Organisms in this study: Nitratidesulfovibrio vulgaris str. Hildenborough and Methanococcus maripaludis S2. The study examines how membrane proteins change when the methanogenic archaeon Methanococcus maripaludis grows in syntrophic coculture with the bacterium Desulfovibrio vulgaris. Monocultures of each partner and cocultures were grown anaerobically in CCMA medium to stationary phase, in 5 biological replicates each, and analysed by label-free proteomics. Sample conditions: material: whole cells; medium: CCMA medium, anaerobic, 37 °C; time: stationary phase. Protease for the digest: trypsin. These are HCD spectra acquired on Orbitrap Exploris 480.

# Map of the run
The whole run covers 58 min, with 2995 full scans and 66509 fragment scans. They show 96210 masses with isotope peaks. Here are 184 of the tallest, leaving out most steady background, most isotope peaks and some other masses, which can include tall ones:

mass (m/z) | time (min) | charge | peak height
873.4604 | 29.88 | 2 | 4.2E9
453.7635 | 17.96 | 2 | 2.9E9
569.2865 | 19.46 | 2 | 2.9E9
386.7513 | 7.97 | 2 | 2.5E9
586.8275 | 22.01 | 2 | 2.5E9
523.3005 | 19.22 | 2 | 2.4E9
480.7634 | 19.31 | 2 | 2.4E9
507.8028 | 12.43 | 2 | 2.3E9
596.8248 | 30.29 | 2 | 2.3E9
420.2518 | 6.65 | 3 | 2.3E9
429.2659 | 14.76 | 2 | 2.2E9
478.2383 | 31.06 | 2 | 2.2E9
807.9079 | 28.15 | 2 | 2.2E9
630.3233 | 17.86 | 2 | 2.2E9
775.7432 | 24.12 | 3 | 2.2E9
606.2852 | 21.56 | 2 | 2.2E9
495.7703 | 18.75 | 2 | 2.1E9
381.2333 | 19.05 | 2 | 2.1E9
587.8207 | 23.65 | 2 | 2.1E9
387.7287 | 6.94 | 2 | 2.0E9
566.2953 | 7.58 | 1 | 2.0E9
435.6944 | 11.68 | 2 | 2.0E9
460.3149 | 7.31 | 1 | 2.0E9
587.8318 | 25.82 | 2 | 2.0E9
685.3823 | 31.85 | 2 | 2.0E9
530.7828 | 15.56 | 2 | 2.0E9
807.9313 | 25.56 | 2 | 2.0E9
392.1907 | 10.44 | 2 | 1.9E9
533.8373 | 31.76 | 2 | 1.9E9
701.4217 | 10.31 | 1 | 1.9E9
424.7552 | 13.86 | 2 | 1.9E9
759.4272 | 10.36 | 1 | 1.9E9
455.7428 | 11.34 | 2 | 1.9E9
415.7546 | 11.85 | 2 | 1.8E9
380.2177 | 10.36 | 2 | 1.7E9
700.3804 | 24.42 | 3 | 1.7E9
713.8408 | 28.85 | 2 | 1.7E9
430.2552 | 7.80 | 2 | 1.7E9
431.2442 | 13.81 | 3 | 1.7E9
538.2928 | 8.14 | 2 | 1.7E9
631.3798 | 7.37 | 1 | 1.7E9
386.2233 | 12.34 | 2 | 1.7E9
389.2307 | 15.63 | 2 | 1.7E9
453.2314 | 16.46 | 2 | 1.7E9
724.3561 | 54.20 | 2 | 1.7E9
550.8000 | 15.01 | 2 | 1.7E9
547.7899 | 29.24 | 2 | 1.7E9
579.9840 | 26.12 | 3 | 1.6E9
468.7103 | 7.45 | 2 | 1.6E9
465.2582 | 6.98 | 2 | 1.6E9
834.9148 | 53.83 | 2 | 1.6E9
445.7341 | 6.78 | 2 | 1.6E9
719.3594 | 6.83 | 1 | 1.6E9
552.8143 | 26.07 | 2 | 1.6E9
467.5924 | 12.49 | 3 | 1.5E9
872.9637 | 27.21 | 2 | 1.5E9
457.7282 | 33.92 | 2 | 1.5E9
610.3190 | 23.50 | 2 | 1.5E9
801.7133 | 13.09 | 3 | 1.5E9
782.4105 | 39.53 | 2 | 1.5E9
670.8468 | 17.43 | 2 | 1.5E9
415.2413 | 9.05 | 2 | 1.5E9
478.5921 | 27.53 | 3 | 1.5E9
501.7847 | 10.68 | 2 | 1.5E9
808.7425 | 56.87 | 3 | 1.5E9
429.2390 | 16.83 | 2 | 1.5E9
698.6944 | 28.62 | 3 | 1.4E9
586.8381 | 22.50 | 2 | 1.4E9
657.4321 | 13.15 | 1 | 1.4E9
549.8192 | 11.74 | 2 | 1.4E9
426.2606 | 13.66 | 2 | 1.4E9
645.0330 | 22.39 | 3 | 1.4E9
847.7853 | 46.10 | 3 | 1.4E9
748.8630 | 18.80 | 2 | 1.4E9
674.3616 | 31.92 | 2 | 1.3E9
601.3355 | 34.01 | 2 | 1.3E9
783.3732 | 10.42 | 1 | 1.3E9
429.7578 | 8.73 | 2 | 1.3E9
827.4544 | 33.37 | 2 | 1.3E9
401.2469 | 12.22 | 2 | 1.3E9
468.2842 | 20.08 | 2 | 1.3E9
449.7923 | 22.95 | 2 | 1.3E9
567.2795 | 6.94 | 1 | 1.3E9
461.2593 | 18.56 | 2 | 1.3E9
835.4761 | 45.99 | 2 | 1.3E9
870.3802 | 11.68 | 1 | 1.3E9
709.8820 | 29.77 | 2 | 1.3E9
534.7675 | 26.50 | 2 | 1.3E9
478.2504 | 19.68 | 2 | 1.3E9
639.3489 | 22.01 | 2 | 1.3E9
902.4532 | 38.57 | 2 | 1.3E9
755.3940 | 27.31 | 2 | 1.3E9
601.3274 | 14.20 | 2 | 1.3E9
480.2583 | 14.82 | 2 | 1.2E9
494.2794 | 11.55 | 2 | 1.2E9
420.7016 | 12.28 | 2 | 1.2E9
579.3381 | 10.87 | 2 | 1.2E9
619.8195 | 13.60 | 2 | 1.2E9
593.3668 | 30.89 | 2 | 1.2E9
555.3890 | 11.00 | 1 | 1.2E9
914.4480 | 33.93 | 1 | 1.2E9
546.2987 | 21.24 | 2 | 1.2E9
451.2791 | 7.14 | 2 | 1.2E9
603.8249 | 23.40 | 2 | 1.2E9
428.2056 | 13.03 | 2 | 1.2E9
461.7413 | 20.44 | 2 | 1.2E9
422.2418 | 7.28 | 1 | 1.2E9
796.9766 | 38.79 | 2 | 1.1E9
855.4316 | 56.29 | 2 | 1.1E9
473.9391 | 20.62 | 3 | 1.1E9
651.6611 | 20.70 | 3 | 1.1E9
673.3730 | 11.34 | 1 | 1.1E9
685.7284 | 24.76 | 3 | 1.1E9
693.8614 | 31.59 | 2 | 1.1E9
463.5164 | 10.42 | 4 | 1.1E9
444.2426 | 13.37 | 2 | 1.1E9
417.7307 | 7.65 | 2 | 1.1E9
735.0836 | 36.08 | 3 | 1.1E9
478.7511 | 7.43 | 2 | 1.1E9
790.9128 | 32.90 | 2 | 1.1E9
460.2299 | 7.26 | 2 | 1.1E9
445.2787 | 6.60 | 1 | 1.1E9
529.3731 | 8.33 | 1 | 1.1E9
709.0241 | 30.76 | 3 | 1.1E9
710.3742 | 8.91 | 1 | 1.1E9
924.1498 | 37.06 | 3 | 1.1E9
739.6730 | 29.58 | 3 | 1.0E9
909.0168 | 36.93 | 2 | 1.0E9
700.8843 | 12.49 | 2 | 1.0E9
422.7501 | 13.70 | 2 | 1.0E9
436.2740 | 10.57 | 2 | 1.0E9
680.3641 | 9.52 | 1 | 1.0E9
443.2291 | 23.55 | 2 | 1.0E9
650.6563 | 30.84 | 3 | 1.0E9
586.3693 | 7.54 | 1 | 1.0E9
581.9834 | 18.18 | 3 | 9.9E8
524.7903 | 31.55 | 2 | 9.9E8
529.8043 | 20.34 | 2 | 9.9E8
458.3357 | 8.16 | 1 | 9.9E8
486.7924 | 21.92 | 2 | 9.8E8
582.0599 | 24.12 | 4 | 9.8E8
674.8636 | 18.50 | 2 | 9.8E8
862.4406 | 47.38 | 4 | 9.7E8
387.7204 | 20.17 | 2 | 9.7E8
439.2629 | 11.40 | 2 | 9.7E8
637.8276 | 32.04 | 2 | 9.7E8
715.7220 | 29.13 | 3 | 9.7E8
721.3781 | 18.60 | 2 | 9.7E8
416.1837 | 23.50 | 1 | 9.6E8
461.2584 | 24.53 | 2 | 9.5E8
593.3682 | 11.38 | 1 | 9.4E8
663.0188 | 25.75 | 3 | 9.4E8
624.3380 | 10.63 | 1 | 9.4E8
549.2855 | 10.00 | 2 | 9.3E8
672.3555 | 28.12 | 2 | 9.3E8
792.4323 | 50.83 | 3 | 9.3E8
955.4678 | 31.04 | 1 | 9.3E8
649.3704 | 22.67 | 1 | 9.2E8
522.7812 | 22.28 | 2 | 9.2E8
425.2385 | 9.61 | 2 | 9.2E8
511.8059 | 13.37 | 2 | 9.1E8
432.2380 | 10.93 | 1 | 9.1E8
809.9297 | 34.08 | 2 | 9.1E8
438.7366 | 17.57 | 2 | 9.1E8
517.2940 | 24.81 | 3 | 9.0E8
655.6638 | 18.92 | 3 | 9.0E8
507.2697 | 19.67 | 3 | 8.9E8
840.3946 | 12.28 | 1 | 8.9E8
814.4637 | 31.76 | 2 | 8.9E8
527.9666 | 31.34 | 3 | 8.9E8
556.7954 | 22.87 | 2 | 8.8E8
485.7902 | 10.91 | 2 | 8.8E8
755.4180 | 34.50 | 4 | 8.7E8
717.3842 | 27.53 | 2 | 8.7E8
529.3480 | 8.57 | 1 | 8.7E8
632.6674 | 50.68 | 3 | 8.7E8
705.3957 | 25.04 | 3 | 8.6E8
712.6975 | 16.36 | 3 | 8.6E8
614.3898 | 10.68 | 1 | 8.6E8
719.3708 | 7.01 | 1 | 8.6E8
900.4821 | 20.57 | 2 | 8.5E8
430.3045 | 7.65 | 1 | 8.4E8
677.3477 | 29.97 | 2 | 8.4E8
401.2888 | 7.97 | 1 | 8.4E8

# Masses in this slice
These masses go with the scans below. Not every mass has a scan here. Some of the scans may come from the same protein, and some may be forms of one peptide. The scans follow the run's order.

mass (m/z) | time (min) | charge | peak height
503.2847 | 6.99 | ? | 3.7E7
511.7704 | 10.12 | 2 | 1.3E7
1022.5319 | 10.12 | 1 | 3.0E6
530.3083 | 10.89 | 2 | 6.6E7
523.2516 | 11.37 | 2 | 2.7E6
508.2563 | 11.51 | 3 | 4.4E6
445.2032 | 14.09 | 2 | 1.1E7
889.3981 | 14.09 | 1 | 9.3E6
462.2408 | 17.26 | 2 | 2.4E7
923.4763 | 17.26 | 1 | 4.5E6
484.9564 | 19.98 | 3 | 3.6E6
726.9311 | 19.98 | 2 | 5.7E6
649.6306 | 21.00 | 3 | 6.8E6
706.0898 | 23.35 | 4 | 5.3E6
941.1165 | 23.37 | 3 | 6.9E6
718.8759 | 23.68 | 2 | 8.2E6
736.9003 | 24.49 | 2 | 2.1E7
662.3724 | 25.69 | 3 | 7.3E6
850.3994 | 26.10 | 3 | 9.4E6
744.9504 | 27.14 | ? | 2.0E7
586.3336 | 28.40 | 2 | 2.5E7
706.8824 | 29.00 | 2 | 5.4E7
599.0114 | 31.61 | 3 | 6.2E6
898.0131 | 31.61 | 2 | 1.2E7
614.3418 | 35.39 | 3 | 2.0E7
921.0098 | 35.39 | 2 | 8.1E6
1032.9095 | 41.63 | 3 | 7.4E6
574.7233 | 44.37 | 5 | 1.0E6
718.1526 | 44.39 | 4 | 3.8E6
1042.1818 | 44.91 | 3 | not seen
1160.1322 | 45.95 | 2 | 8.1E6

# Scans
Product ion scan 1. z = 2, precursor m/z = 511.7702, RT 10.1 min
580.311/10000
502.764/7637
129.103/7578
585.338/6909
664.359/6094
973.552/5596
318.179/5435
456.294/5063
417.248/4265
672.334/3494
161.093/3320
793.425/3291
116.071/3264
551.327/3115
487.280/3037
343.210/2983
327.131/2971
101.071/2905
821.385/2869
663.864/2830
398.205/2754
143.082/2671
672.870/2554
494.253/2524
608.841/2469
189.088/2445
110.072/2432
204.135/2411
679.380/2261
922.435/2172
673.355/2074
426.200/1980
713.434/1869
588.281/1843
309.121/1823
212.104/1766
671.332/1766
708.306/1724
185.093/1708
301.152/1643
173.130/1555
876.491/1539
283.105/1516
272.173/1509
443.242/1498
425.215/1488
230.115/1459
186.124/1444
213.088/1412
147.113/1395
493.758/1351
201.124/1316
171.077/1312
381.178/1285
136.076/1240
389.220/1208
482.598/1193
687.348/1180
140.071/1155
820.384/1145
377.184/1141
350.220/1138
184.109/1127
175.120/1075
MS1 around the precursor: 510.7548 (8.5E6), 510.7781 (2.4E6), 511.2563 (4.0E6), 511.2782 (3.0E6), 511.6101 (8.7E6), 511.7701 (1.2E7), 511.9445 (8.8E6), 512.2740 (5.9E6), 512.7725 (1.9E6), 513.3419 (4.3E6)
Possible peptides: {"QTNVYVNGK": "99%"}
Interpreted peaks: a1+ (101.071), y1-H2O+ (129.103), imm(Y) (136.076), y1+ (147.113), y2-H2O+ (186.124), y2+ (204.135), b2-H2O+ (212.104), b2-NH3+ (213.088), b2+ (230.115), y3-NH3+ (301.152), y3+ (318.179), b3-NH3+ (327.131), internal NVY (377.184), y4+ (417.248), b4-H2O+ (425.215), b4-NH3+ (426.200), p-H2O++ (502.764), y5+ (580.311), b5-H2O+ (588.281), y6+ (679.380), b6-H2O+ (687.348), y7+ (793.425)
Looks chimeric with: STQDKPYKEIAPR/3 at m/z 511.61, with y1+ (175.120), b2+ (189.088), y2+ (272.173), y3+ (343.210), y4+ (456.294), y5+ (585.338), y6+ (713.434), b7+ (820.384), y8+ (973.552)

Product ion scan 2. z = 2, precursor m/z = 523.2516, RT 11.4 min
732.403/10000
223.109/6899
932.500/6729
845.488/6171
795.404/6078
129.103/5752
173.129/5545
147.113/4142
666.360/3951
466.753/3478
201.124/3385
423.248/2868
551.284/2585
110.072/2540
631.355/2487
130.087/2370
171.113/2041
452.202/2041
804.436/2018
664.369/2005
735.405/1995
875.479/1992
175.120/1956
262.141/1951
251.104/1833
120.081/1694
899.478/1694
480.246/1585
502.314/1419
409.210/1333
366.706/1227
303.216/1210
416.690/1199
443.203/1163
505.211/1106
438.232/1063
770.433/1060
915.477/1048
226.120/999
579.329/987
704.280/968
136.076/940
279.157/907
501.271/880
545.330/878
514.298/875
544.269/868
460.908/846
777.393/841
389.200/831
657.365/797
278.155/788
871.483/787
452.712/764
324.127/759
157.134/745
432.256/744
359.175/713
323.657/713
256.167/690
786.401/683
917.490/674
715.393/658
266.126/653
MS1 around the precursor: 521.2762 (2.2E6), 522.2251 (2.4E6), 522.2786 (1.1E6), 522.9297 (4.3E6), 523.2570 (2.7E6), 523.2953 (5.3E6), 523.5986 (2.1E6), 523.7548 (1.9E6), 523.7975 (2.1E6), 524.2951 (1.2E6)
Possible peptides: {"SYESFEKR": "99%"}
Interpreted peaks: imm(F) (120.081), imm(Y) (136.076), y1+ (175.120), a2+ (223.109), b2+ (251.104), y2+ (303.216), y6-H2O++ (389.200), y3+ (432.256), y4+ (579.329), y5+ (666.360), y6-H2O+ (777.393), y6+ (795.404)
Looks chimeric with: ADHQHDKALAAFDK/3 at m/z 522.93, with y1+ (147.113), y2+ (262.141), y3+ (409.210), y4+ (480.246), y5+ (551.284), y6+ (664.369), b6+ (704.280), y7+ (735.405)

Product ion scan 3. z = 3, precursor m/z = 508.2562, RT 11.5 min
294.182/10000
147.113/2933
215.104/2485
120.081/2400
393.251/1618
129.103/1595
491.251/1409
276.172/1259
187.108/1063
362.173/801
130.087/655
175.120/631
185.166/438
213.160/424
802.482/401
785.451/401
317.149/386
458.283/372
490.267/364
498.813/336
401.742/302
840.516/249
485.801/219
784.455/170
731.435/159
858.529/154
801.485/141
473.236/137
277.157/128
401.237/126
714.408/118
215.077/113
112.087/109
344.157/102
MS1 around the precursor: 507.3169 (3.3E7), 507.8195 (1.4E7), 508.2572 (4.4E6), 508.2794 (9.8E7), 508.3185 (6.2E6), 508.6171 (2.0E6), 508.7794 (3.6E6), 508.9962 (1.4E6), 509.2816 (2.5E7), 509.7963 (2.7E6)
Possible peptides: no peptide assigned

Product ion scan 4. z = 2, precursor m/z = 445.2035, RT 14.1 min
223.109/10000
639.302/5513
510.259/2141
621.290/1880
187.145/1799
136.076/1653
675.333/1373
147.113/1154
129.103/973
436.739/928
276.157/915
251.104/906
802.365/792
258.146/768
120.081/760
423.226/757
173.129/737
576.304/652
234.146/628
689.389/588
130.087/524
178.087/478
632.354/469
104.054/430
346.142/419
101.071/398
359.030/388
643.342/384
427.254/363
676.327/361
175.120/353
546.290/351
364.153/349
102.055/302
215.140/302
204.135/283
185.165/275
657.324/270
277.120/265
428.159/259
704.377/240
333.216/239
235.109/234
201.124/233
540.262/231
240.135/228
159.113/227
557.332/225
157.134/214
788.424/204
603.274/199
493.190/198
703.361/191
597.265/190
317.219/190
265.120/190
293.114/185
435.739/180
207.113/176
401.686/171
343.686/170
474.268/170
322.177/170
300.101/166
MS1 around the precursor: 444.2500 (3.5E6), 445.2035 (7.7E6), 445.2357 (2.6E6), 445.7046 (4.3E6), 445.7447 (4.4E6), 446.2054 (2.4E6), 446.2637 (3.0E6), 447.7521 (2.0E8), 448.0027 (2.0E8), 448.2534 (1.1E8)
Compared with scan 2, the neutral mass is about 156.10 Da lighter. The peaks in common include that scan's b2+. Moved by the same mass: that scan's y2+ to 147.113 (y1+ here), y3+ to 276.157 (y2+ here), y4+ to 423.226 (y3+ here), y5+ to 510.259 (y4+ here), y6+ to 639.302 (y5+ here).
Possible peptides: {"SYESFEK": "99%"}
Interpreted peaks: imm(E) (102.055), imm(F) (120.081), y1-H2O+ (129.103), y1-NH3+ (130.087), imm(Y) (136.076), y1+ (147.113), internal SF-CO (207.113), a2+ (223.109), internal SF (235.109), b2+ (251.104), y2-H2O+ (258.146), internal YE-CO (265.120), y2+ (276.157), internal FE (277.120), internal YE (293.114), internal ESF-H2O (346.142), internal ESF (364.153), y6++ (401.686), y3+ (423.226), y4+ (510.259), y5-H2O+ (621.290), y5+ (639.302), y6+ (802.365)
Looks chimeric with: TLENDLGK/2 at m/z 445.24, with y2+ (204.135), b2+ (215.140), y3+ (317.219), y5+ (546.290), y6+ (675.333), y7+ (788.424)

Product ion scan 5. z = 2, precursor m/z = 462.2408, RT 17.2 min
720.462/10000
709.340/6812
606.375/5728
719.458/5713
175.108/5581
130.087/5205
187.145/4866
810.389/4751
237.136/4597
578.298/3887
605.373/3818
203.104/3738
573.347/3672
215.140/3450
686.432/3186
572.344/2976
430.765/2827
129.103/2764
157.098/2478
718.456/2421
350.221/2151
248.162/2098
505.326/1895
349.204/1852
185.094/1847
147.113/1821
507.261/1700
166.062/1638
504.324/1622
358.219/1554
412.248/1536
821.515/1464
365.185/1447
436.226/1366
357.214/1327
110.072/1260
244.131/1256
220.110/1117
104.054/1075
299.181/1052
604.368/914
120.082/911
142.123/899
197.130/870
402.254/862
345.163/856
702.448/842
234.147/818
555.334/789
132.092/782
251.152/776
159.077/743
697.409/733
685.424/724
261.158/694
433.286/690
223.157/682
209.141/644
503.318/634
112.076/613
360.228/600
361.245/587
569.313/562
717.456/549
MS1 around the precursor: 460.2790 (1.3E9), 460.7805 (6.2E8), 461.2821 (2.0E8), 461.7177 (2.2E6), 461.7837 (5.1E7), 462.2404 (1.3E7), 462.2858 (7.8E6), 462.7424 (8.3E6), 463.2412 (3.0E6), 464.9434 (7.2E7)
Possible peptides: {"ITMAAAMSK": "99%"}
Interpreted peaks: imm(M) (104.054), y1-H2O+ (129.103), y1-NH3+ (130.087), y1+ (147.113), a2+ (187.145), b2-H2O+ (197.130), b2+ (215.140), y2+ (234.147), internal MAAA (345.163), y3+ (365.185), y4+ (436.226), y5+ (507.261), y6+ (578.298), y7+ (709.340), y8+ (810.389)

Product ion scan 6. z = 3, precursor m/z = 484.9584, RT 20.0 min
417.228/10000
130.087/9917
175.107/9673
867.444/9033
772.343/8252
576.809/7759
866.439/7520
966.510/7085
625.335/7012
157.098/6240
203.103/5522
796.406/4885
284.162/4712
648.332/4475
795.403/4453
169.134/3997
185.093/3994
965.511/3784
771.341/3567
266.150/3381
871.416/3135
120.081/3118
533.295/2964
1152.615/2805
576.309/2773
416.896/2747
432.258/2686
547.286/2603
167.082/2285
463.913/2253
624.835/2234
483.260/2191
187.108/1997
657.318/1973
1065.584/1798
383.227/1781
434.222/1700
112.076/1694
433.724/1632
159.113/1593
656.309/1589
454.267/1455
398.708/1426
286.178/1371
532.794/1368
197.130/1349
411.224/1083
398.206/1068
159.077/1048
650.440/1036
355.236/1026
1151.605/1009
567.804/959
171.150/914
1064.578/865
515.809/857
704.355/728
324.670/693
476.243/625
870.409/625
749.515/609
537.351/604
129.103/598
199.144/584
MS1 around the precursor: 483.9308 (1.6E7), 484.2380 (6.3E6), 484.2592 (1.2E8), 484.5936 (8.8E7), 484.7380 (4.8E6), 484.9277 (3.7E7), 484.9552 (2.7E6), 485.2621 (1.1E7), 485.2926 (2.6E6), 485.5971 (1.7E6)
Possible peptides: {"AVRPLIVVENGASK": "90%"}
Interpreted peaks: y1-H2O+ (129.103), y1-NH3+ (130.087), y5+ (476.243), b5+ (537.351), b6+ (650.440), y7+ (704.355), b7+ (749.515)
Looks chimeric with: TTPSVVAFTDKER/3 at m/z 484.26, with b2+ (203.103), y3+ (432.258), y4+ (547.286), y5+ (648.332), y6+ (795.403), y7+ (866.439), y8+ (965.511), y9+ (1064.578), y10+ (1151.605)

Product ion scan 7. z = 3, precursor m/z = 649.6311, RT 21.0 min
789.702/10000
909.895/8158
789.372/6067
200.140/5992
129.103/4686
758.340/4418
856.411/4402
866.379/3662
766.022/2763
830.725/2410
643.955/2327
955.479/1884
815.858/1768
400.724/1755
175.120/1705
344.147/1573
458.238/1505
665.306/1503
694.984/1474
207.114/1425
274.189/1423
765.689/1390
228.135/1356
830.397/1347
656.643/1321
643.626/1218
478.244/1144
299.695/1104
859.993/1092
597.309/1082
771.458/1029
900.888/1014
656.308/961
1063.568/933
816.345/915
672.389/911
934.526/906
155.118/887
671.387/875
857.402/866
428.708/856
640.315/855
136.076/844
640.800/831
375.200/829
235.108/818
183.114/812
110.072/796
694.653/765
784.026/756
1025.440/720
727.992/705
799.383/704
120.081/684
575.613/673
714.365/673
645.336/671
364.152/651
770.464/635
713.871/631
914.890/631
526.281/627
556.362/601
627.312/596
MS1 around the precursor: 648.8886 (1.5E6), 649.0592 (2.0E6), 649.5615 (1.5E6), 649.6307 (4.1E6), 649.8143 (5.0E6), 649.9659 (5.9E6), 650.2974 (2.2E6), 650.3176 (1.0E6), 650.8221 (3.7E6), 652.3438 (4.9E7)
Possible peptides: {"KSTDGEGSSSFDRWTMR": "90%"}
Interpreted peaks: imm(F) (120.081), y1+ (175.120), y5++ (375.200), p-H2O+++ (643.626), p-NH3+++ (643.955), y11-H2O++ (656.308), y11++ (665.306), y13++ (758.340), y14++ (815.858), y15++ (866.379), y16-H2O++ (900.888), y16++ (909.895)

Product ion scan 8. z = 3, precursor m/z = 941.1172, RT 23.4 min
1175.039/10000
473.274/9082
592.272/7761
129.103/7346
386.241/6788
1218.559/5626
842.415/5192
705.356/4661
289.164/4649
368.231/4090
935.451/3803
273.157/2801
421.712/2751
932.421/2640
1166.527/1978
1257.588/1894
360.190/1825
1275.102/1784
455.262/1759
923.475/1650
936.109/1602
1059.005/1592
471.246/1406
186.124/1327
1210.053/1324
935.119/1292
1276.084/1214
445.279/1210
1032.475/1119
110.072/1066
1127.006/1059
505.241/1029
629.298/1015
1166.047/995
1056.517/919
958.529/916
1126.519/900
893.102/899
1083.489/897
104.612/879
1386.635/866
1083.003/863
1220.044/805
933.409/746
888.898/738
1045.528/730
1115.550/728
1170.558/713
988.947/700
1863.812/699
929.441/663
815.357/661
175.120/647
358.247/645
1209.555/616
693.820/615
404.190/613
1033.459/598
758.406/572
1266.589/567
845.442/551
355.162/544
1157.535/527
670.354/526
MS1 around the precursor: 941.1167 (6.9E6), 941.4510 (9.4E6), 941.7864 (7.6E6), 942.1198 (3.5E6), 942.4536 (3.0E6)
Possible peptides: {"SGKLSPSTSISFNEESNDVHISTDGGR": "99%"}
Interpreted peaks: imm(H) (110.072), y1+ (175.120), internal GK (186.124), b3+ (273.157), y3+ (289.164), a4+ (358.247), b4-H2O+ (368.231), b4+ (386.241), y4+ (404.190), y8++ (421.712), a5+ (445.279), b5-H2O+ (455.262), y9++ (471.246), b5+ (473.274), y5+ (505.241), y6+ (592.272), y12++ (629.298), y13++ (693.820), y7+ (705.356), b8+ (758.406), y15++ (815.357), y8+ (842.415), b9+ (845.442), y16++ (888.898), y25+++ (893.102), y9-H2O+ (923.475), y17++ (932.421), p-H2O+++ (935.119), p-NH3+++ (935.451), b10+ (958.529), y18++ (988.947), y19++ (1032.475), y10+ (1056.517), b20++ (1059.005), y20++ (1083.003), b21++ (1115.550), y21++ (1126.519), y22-H2O++ (1166.047), y22-NH3++ (1166.527), y11+ (1170.558), y22++ (1175.039), y23-H2O++ (1209.555), y23-NH3++ (1210.053), y23++ (1218.559), y12+ (1257.588), y24-NH3++ (1266.589), y24++ (1275.102), y13+ (1386.635), y17+ (1863.812)

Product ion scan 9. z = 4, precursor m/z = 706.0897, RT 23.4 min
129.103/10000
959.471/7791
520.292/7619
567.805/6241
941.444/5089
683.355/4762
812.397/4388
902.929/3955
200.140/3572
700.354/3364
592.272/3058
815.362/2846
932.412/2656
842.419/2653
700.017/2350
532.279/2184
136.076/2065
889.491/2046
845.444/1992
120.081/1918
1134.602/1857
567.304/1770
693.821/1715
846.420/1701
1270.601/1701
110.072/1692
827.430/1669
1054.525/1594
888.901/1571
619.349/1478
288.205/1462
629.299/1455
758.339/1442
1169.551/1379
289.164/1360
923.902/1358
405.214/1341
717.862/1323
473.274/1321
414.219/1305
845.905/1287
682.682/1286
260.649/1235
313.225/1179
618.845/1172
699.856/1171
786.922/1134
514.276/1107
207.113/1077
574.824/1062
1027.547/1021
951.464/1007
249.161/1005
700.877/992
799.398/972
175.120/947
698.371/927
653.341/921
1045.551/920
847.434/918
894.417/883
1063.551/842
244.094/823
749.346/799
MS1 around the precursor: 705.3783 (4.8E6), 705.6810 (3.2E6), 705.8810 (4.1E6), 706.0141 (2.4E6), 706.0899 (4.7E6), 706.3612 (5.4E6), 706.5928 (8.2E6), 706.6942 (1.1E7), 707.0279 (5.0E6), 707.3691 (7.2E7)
The same neutral mass as scan 8, at another charge and at about the same time. The peaks in common include that scan's y3+, y6+, y8+, y12++, y13++, y15++, y16++ and y17++.
Possible peptides: {"SGKLSPSTSISFNEESNDVHISTDGGR": "90%"}
Interpreted peaks: imm(H) (110.072), imm(F) (120.081), y1+ (175.120), y3+ (289.164), b9-H2O++ (414.219), b5+ (473.274), b11-H2O++ (514.276), y6+ (592.272), y12++ (629.299), y13++ (693.821), y14-H2O++ (749.346), y14++ (758.339), y15++ (815.362), b9-H2O+ (827.430), y8+ (842.419), b9+ (845.444), y16++ (888.901), y17-NH3++ (923.902), y17++ (932.412), b11-H2O+ (1027.547), b11+ (1045.551)
Looks chimeric with: AKLNYEKTDIEEYPTFR/3 at m/z 706.36, with b2+ (200.140), b3+ (313.225), y4+ (520.292), y5+ (683.355), y6+ (812.397), y7+ (941.444), y8+ (1054.525), b9+ (1063.551), y9+ (1169.551), y10+ (1270.601)

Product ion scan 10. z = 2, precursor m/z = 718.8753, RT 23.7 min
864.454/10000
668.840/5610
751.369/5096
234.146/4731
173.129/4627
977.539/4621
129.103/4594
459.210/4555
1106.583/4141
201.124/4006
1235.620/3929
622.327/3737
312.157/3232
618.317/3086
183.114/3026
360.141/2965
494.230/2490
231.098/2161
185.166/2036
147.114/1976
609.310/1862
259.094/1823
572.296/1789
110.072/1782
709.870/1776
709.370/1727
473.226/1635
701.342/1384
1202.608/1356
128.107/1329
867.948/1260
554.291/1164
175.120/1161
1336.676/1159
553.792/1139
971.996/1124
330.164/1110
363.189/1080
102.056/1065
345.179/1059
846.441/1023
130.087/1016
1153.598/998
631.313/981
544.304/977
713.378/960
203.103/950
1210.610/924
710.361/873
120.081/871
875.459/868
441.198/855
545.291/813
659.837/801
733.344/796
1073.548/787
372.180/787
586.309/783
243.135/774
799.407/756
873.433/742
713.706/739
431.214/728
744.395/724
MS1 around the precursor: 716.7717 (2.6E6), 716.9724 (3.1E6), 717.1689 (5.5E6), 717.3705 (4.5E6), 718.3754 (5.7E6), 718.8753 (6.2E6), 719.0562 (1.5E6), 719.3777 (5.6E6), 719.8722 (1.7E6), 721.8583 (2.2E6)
Possible peptides: {"VTEEILEKMESK selected as M+1": "99%"}
Interpreted peaks: imm(E) (102.056), y1-H2O+ (129.103), y1-NH3+ (130.087), y1+ (147.114), a2+ (173.129), b2-H2O+ (183.114), b2+ (201.124), internal TE-CO (203.103), internal TE (231.098), y2+ (234.146), internal EI (243.135), internal EE (259.094), b3-H2O+ (312.157), b3+ (330.164), y3-H2O+ (345.179), internal TEE (360.141), y3+ (363.189), internal EEI (372.180), a4+ (431.214), b4-H2O+ (441.198), b4+ (459.210), internal TEEI (473.226), y4+ (494.230), a5+ (544.304), y9++ (553.792), y9++ M+1 (554.291), b5+ (572.296), y10-H2O++ (609.310), y10++ (618.317), y5+ (622.327), y11-H2O++ (659.837), y11++ (668.840), p-H2O++ (709.370), p-H2O++ M+1 (709.870), y6+ (751.369), y7-H2O+ (846.441), y7+ (864.454), y8+ (977.539), y9+ (1106.583), b10+ (1202.608), y10+ (1235.620), y11+ (1336.676)

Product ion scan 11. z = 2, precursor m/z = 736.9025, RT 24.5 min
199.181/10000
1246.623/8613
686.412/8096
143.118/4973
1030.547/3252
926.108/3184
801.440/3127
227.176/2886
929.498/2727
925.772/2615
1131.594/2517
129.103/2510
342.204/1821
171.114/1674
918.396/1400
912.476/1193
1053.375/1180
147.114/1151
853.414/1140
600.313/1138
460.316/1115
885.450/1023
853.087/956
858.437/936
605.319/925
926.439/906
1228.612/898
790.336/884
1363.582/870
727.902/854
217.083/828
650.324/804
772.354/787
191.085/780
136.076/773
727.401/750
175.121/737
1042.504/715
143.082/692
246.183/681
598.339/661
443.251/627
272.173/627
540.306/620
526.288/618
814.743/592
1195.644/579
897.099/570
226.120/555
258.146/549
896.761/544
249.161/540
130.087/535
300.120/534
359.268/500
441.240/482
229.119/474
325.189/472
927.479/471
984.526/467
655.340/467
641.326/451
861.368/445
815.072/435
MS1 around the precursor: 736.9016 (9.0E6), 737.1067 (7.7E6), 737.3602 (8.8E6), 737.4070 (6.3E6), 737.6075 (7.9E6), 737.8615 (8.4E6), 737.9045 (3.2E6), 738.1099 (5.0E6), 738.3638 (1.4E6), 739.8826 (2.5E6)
Possible peptides: {"LIDTTQDPETLVK": "99%"}
Interpreted peaks: y1-H2O+ (129.103), y1-NH3+ (130.087), y1+ (147.114), a2+ (199.181), internal DT (217.083), b2+ (227.176), internal ID (229.119), y2+ (246.183), b3+ (342.204), y3+ (359.268), internal PETL (441.240), b4+ (443.251), y4+ (460.316), b5-H2O+ (526.288), internal PETLV (540.306), b6-NH3+ (655.340), y6+ (686.412), y7+ (801.440), y8-NH3+ (912.476), y8+ (929.498), y9+ (1030.547), y10+ (1131.594), y11-H2O+ (1228.612), y11+ (1246.623)

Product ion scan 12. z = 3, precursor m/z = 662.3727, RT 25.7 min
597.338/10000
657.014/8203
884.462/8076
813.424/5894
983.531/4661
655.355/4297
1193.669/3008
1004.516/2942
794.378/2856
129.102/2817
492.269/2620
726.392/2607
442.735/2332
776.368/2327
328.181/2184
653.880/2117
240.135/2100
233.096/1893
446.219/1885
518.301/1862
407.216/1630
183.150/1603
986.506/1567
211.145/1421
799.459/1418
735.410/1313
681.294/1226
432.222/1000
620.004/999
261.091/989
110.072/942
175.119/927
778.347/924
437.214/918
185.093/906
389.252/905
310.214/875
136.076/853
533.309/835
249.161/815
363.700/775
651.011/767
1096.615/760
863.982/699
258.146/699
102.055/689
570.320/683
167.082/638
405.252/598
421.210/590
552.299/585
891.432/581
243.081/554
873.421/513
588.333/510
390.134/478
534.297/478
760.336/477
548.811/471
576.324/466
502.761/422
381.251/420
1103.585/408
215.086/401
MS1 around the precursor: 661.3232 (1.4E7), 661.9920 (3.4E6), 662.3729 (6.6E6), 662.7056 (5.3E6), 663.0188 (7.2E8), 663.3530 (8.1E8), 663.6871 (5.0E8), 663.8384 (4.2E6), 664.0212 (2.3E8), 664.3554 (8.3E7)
Possible peptides: {"KEKPQLGSLGAALQAAM(ox)QK": "60%"}
Interpreted peaks: imm(E) (102.055), y1-H2O+ (129.102), b2-H2O+ (240.135), b2+ (258.146), y10++ (502.761), y10+ (1004.516)
Looks chimeric with: EMEKYIPIVASAHETIR/3 at m/z 663.02, with y1+ (175.119), b2+ (261.091), y3+ (389.252), b3+ (390.134), y5+ (655.355), b5+ (681.294), y6+ (726.392), b6+ (794.378), y7+ (813.424), y8+ (884.462), b7+ (891.432), y9+ (983.531), y10+ (1096.615), b9+ (1103.585), y11+ (1193.669)

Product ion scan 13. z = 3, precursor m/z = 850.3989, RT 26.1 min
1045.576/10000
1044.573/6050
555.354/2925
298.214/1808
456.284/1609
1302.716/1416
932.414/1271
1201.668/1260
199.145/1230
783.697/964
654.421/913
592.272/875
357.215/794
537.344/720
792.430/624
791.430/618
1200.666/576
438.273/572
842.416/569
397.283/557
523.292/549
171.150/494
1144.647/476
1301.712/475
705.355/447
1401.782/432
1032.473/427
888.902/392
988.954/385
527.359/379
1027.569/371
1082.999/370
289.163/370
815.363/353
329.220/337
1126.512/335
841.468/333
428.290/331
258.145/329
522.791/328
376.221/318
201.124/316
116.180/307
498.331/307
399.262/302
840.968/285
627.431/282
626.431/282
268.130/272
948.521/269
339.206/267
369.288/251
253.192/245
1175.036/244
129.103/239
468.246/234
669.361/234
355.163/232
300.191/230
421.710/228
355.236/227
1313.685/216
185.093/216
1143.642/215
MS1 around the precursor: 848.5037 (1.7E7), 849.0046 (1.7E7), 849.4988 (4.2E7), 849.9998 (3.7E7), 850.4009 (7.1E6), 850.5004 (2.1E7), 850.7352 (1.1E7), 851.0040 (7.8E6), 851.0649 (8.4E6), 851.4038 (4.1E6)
Against scan 9, this peptide measures about 272.15 Da lighter. Recurring here: that scan's y3+, y6+, y8+, y15++, y16++ and y17++. Shifted by that mass: that scan's b5+ to 201.124 (b2+ here).
Possible peptides: {"LSPSTSISFNEESNDVHISTDGGR": "90%"}
Interpreted peaks: b2+ (201.124), y3+ (289.163), y8++ (421.710), b5-H2O+ (468.246), y6+ (592.272), y7+ (705.355), y22+++ (783.697), y15++ (815.363), y8+ (842.416), y16++ (888.902), y17++ (932.414), y18++ (988.954), y19++ (1032.473), y20++ (1082.999), y21++ (1126.512), y22++ (1175.036)
Looks chimeric with: VVVVTGVPGVGGTTVTQK/2 at m/z 849.50, with b2+ (199.145), b3+ (298.214), y3+ (376.221), b4+ (397.283), b5+ (498.331), b6+ (555.354), b7+ (654.421), y8+ (791.430), y11+ (1044.573), y12+ (1143.642), y13+ (1200.666), y14+ (1301.712)

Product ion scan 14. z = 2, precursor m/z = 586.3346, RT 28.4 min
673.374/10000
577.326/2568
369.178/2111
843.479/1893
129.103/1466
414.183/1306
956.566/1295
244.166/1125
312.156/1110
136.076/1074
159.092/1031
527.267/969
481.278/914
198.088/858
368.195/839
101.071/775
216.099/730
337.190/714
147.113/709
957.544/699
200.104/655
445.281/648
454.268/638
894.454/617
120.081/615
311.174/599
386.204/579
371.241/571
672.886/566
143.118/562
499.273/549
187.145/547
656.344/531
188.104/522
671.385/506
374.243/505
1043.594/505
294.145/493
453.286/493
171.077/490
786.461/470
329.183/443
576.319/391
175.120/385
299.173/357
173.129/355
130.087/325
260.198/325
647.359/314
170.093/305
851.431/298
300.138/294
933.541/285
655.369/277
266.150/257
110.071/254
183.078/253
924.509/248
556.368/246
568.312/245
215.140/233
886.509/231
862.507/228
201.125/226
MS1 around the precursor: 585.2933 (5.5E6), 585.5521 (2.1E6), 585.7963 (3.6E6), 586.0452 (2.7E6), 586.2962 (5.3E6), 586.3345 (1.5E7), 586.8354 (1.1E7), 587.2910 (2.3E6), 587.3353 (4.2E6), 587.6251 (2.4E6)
Possible peptides: {"QSLGIPMANIK": "99%"}
Interpreted peaks: a1+ (101.071), y1-H2O+ (129.103), y1-NH3+ (130.087), y1+ (147.113), internal SL-CO (173.129), a2+ (188.104), b2-H2O+ (198.088), internal SL (201.125), b2+ (216.099), y2+ (260.198), internal ANI (299.173), internal PMA (300.138), b3-H2O+ (311.174), b3-NH3+ (312.156), b3+ (329.183), y6++ (337.190), b4-H2O+ (368.195), b4-NH3+ (369.178), y3+ (374.243), b4+ (386.204), internal PMAN (414.183), y4+ (445.281), b5-H2O+ (481.278), internal PMANI (527.267), y5+ (576.319), p-H2O++ (577.326), y6-NH3+ (656.344), y6+ (673.374), y7+ (786.461), y8+ (843.479), b9-H2O+ (894.454), y9+ (956.566), y10+ (1043.594)

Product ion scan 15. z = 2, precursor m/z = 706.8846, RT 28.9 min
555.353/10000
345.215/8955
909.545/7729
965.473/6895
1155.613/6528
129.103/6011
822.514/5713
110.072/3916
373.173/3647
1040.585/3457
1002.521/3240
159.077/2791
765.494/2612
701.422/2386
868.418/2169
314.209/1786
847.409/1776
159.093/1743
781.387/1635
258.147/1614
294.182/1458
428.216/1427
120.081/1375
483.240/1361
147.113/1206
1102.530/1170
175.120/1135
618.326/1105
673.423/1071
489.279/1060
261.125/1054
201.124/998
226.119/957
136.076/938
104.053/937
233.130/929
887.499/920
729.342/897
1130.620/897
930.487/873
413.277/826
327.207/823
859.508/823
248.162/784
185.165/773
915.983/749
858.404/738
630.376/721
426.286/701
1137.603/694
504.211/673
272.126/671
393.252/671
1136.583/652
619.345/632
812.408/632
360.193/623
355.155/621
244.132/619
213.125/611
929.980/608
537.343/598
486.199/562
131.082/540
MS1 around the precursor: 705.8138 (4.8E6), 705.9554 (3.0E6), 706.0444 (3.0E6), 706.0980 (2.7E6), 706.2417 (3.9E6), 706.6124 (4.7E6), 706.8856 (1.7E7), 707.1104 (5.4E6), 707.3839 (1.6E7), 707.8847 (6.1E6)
Possible peptides: {"TGVDMSGPIPLPTK": "99%"}
Interpreted peaks: imm(M) (104.053), y1-H2O+ (129.103), a2+ (131.082), y1+ (147.113), b2+ (159.077), y2+ (248.162), b3+ (258.147), internal GVD (272.126), y3-H2O+ (327.207), y3+ (345.215), b4+ (373.173), b5-H2O+ (486.199), b5+ (504.211), y5-H2O+ (537.343), y5+ (555.353), y7+ (765.494), y8+ (822.514), b9+ (858.404), y9+ (909.545), y10+ (1040.585), y11-H2O+ (1137.603), y11+ (1155.613)

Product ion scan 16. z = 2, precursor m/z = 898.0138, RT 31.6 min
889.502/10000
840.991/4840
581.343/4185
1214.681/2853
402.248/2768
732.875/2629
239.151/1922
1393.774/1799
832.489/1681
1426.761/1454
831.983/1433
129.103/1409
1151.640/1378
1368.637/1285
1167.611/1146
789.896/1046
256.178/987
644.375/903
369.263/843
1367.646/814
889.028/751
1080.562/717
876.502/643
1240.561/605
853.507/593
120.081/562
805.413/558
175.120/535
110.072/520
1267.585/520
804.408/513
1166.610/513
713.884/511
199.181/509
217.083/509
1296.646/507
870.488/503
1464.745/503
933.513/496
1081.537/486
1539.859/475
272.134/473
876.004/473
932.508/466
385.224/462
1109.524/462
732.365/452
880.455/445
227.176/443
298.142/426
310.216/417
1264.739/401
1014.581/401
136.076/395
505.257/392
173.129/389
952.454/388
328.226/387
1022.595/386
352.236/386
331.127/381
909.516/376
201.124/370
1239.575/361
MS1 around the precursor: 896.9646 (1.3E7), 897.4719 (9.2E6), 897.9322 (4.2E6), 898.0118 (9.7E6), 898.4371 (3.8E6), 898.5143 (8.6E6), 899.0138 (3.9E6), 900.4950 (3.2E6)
Possible peptides: {"VRIPDTVQIEIELRN": "99%"}
Interpreted peaks: internal TV-CO (173.129), internal TV (201.124), b2-NH3+ (239.151), b2+ (256.178), y2-NH3+ (272.134), b3-NH3+ (352.236), b3+ (369.263), y3-NH3+ (385.224), y3+ (402.248), b5+ (581.343), y5+ (644.375), y12++ (713.884), b14++ (831.983), b14++ M+1 (832.489), p-NH3++ (889.502), b8+ (909.516), b9+ (1022.595), b10+ (1151.640), y10+ (1214.681), b11+ (1264.739), b12+ (1393.774), y12+ (1426.761)
Looks chimeric with: SENPAESFKEAVMAAGR/2 at m/z 897.43, with y1+ (175.120), b2+ (217.083), b3+ (331.127), y5+ (505.257), y8+ (804.408), y9+ (932.508), y11+ (1166.610)

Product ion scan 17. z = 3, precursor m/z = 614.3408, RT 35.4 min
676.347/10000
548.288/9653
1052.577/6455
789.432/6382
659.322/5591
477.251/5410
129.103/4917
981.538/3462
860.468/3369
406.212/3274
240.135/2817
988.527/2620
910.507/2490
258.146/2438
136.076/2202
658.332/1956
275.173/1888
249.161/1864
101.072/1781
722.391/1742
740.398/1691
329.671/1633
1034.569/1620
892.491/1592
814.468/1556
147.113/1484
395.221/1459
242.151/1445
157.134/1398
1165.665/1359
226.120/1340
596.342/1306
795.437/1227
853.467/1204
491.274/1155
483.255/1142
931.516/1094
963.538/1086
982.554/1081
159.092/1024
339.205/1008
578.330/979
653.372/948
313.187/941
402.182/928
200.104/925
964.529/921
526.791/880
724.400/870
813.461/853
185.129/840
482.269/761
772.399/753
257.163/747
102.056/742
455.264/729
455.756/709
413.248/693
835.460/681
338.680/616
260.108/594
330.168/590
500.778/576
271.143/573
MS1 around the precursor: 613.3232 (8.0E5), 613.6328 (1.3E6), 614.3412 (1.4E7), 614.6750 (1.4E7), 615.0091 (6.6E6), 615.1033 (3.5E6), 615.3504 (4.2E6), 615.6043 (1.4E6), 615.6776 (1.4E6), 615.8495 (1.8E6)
Possible peptides: {"EKPQLGSLGAALQAAMQK": "99%"}
Interpreted peaks: imm(Q) (101.072), a1+ (102.056), y1-H2O+ (129.103), y1+ (147.113), internal AL-CO (157.134), internal AL (185.129), internal QA (200.104), internal PQ (226.120), b2-H2O+ (240.135), internal QL (242.151), y2-H2O+ (257.163), b2+ (258.146), internal MQ (260.108), internal QAA (271.143), y2+ (275.173), internal ALQ (313.187), y6-NH3++ (330.168), y6++ (338.680), internal PQL (339.205), y7++ (395.221), internal QAAM (402.182), y3+ (406.212), a4+ (455.264), b9++ (455.756), y4+ (477.251), b10-H2O++ (482.269), b4+ (483.255), b10++ (491.274), b11++ (526.791), y5+ (548.288), b5-H2O+ (578.330), b5+ (596.342), b6+ (653.372), y6-NH3+ (659.322), y6+ (676.347), b7-H2O+ (722.391), b7+ (740.398), y7-NH3+ (772.399), y7+ (789.432), y8+ (860.468), b9-H2O+ (892.491), b9+ (910.507), y9+ (931.516), b10-H2O+ (963.538), b10+ (981.538), y10+ (988.527), b11-H2O+ (1034.569), b11+ (1052.577), b12+ (1165.665)

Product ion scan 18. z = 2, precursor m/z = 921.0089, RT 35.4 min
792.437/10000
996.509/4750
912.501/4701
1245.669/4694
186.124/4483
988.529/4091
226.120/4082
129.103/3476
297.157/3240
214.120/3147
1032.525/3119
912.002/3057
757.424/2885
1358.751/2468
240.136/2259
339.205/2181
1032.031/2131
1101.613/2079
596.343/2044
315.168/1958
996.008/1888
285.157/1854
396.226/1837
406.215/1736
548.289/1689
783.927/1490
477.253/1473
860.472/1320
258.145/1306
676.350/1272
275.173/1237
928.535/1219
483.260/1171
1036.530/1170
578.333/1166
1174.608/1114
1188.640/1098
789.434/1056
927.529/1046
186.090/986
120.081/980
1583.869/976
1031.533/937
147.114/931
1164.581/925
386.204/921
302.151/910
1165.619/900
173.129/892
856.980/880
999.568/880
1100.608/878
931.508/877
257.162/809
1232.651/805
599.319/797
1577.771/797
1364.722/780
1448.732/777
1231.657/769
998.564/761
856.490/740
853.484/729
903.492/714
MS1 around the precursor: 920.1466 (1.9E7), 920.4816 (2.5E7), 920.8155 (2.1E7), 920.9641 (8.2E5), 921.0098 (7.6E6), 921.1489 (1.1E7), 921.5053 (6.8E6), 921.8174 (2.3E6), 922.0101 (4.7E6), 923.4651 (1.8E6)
Same neutral mass as scan 17, at another charge and at about the same time. The peaks in common include scan 17's y3+, y4+, y5+, y6+, y7+, y8+, y9+ and y10+.
Possible peptides: {"EKPQLGSLGAALQAAMQK": "99%"}
Interpreted peaks: y1-H2O+ (129.103), y1+ (147.114), internal PQ (226.120), b2-H2O+ (240.136), y2-H2O+ (257.162), b2+ (258.145), y2+ (275.173), internal GSLG (315.168), internal PQL (339.205), internal QLGS (386.204), internal PQLG (396.226), y3+ (406.215), y4+ (477.253), b4+ (483.260), y5+ (548.289), b5-H2O+ (578.333), b5+ (596.343), y6+ (676.350), b16++ (783.927), y7+ (789.434), y16++ (792.437), b8+ (853.484), y17++ (856.490), y8+ (860.472), p-H2O++ (912.002), p-NH3++ (912.501), y9+ (931.508), y10+ (988.529), y11+ (1101.613), y12+ (1188.640), y13+ (1245.669), y14+ (1358.751), y16+ (1583.869)

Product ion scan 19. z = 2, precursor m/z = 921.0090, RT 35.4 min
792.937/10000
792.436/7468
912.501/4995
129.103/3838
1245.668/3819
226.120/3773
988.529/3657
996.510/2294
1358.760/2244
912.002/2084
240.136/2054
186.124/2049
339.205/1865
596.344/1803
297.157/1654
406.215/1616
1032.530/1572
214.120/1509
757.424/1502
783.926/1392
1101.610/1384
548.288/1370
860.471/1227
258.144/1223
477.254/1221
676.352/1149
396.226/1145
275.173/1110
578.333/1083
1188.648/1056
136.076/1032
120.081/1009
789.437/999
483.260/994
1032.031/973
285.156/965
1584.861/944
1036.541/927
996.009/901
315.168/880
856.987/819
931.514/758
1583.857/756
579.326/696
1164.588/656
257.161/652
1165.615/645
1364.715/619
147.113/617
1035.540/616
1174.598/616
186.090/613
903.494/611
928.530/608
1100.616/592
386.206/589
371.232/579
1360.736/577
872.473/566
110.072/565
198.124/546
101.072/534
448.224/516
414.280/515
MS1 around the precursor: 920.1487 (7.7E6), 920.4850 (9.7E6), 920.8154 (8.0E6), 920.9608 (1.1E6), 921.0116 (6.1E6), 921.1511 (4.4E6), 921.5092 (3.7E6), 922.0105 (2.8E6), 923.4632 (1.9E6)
The same precursor as scan 18 and at about the same time. Shared peaks include scan 18's y9+, y10+, y11+, y12+, y13+, y14+, y16+ and y16++.
Possible peptides: {"EKPQLGSLGAALQAAMQK": "99%"}
Interpreted peaks: imm(Q) (101.072), y1-H2O+ (129.103), y1+ (147.113), internal PQ-CO (198.124), internal PQ (226.120), b2-H2O+ (240.136), y2-H2O+ (257.161), b2+ (258.144), y2+ (275.173), internal GSLG (315.168), internal PQL (339.205), internal LGSL (371.232), internal QLGS (386.206), internal PQLG (396.226), y3+ (406.215), y4+ (477.254), b4+ (483.260), y5+ (548.288), b5-H2O+ (578.333), b5+ (596.344), y6+ (676.352), b16++ (783.926), y7+ (789.437), y16++ (792.436), y16++ M+1 (792.937), y8+ (860.471), p-H2O++ (912.002), p-NH3++ (912.501), y9+ (931.514), y10+ (988.529), b11-NH3+ (1035.540), y11+ (1101.610), y12+ (1188.648), y13+ (1245.668), y14+ (1358.760), y16+ (1583.857), y16+ M+1 (1584.861)

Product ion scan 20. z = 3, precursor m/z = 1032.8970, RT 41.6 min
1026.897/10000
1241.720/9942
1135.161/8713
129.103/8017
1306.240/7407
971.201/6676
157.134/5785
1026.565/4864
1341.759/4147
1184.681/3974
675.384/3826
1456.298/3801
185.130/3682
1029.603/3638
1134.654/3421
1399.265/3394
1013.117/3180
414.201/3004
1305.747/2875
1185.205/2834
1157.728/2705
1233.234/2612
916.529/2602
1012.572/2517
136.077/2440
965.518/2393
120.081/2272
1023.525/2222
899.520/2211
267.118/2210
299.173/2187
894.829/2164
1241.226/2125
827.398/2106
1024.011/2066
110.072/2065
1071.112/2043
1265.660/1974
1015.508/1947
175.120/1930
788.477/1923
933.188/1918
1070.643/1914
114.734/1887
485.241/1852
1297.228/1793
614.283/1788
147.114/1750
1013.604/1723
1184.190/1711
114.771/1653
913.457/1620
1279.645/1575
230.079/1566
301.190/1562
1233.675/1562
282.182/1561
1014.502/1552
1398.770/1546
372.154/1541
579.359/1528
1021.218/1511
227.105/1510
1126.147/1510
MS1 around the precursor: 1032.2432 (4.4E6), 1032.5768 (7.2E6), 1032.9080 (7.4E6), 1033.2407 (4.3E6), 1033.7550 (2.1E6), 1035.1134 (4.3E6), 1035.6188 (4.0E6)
Possible peptides: unidentified

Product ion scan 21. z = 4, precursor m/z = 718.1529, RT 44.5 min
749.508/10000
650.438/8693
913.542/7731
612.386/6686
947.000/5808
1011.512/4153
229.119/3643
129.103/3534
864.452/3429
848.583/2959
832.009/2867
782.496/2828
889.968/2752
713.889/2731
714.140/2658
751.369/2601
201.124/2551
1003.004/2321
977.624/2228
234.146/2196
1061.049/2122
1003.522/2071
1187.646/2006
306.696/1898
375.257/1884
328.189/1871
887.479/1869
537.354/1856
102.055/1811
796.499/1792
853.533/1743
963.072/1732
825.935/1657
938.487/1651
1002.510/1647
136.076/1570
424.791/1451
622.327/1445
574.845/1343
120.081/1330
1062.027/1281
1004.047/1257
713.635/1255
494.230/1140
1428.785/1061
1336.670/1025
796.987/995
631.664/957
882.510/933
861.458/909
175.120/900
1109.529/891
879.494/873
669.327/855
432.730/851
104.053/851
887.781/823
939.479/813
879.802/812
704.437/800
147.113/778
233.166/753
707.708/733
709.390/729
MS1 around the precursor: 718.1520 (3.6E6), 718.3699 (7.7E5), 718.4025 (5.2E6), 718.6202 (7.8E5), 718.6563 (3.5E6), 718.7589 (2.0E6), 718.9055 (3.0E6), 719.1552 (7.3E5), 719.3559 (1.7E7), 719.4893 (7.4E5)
Relative to scan 6, the neutral mass is about 1416.73 Da heavier. The peaks in common include that scan's b5+, b6+ and b7+.
Possible peptides: {"AVRPLIVVENGASKVTEEILEKMESK": "99%"}
Interpreted peaks: imm(E) (102.055), imm(M) (104.053), y1-H2O+ (129.103), y1+ (147.113), internal VT (201.124), internal VE (229.119), y2+ (234.146), internal VVE (328.189), b7++ (375.257), b8++ (424.791), y7++ (432.730), y4+ (494.230), b5+ (537.354), b11++ (574.845), y5+ (622.327), y17+++ (631.664), b6+ (650.438), p-NH3++++ (713.889), p-NH3++++ M+1 (714.140), b7+ (749.508), y6+ (751.369), y14++ (825.935), b8+ (848.583), y15++ (861.458), y7+ (864.452), b24+++ (879.494), b17++ (882.510), y16++ (889.968), b9+ (977.624), y18-H2O++ (1002.510), y18-NH3++ (1003.004), y18++ (1011.512), y19++ (1061.049), y11+ (1336.670)

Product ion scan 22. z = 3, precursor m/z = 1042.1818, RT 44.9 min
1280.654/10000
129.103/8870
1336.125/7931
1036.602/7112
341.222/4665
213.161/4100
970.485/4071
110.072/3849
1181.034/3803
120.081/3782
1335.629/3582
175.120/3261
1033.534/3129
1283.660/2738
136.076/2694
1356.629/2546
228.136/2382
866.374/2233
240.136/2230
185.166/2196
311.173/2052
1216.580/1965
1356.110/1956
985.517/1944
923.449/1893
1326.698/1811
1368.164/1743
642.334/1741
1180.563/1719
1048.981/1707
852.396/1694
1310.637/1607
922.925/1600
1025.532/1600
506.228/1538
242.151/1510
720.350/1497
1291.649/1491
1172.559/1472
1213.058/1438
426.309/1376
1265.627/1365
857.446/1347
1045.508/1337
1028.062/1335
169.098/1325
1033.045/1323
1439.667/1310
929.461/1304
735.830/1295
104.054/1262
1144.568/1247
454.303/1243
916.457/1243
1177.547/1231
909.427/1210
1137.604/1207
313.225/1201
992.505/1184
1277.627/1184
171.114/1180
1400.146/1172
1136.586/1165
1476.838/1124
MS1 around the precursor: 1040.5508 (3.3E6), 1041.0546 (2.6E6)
Possible peptides: no reliable match

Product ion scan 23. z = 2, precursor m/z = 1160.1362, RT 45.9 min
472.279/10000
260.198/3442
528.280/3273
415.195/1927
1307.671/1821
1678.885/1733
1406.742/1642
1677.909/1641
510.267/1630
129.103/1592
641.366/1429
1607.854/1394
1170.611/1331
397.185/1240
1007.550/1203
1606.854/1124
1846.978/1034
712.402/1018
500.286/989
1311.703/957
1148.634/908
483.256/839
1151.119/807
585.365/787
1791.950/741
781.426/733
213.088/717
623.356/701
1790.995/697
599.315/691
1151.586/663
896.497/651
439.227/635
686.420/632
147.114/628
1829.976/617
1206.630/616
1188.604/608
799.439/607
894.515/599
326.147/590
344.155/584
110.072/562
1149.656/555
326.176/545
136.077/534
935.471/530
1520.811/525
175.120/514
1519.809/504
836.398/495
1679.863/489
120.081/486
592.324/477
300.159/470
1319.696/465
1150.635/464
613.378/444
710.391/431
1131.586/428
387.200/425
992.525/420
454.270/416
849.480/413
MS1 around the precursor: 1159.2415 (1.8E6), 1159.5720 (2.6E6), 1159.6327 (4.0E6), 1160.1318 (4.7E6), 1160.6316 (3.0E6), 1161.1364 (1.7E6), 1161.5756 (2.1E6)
Possible peptides: unassigned

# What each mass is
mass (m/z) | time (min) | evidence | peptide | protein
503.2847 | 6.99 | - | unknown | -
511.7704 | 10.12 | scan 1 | QTNVYVNGK | rpoB1
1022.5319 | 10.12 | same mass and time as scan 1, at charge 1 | QTNVYVNGK | rpoB1
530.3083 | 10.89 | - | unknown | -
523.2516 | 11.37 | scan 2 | SYESFEKR | rpoB1
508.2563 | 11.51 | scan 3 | unknown | -
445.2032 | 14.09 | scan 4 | SYESFEK | rpoB1
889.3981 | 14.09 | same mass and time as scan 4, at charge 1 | SYESFEK | rpoB1
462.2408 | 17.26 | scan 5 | ITMAAAMSK | rpoB1
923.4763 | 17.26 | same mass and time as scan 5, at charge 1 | ITMAAAMSK | rpoB1
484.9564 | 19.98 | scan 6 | AVRPLIVVENGASK | rpoB1
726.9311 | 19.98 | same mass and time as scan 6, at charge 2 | AVRPLIVVENGASK | rpoB1
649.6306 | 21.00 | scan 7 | KSTDGEGSSSFDRWTMR | rps10
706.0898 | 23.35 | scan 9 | SGKLSPSTSISFNEESNDVHISTDGGR | rpoB1
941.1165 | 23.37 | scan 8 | SGKLSPSTSISFNEESNDVHISTDGGR | rpoB1
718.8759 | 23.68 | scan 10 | VTEEILEKMESK selected as M+1 | rpoB1
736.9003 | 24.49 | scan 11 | LIDTTQDPETLVK | rpoB1
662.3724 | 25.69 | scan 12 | KEKPQLGSLGAALQAAM(ox)QK (uncertain) | Ribosomal protein S1, putative (Q72C15), if the peptide is right
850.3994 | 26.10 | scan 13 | LSPSTSISFNEESNDVHISTDGGR | rpoB1
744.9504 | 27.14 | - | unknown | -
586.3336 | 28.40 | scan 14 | QSLGIPMANIK | rpoB1
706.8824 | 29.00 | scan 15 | TGVDMSGPIPLPTK | rps10
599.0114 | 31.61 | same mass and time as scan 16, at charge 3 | VRIPDTVQIEIELRN | rps10
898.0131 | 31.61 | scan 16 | VRIPDTVQIEIELRN | rps10
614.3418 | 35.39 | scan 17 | EKPQLGSLGAALQAAMQK | Ribosomal protein S1, putative (Q72C15)
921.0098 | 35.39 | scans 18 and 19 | EKPQLGSLGAALQAAMQK | Ribosomal protein S1, putative (Q72C15)
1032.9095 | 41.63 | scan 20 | unknown | -
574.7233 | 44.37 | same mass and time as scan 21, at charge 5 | AVRPLIVVENGASKVTEEILEKMESK | rpoB1
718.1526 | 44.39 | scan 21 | AVRPLIVVENGASKVTEEILEKMESK | rpoB1
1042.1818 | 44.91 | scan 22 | unknown | -
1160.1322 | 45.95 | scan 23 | unknown | -

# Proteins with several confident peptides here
- Scans 1, 2, 4, 5, 6, 8, 9, 10, 11, 13, 14 and 21: 11 peptides of DNA-directed RNA polymerase subunit beta (rpoB1, Q6LXI9, Methanococcus maripaludis). These scans cover residues 4-25, 33-85, 151-170 and 242-249 of its 611 residues.
- Scans 7, 15 and 16: 3 peptides of Small ribosomal subunit protein uS10 (rps10, Q6LXI0, Methanococcus maripaludis). These scans cover residues 30-43, 51-67 and 88-102 of its 102 residues.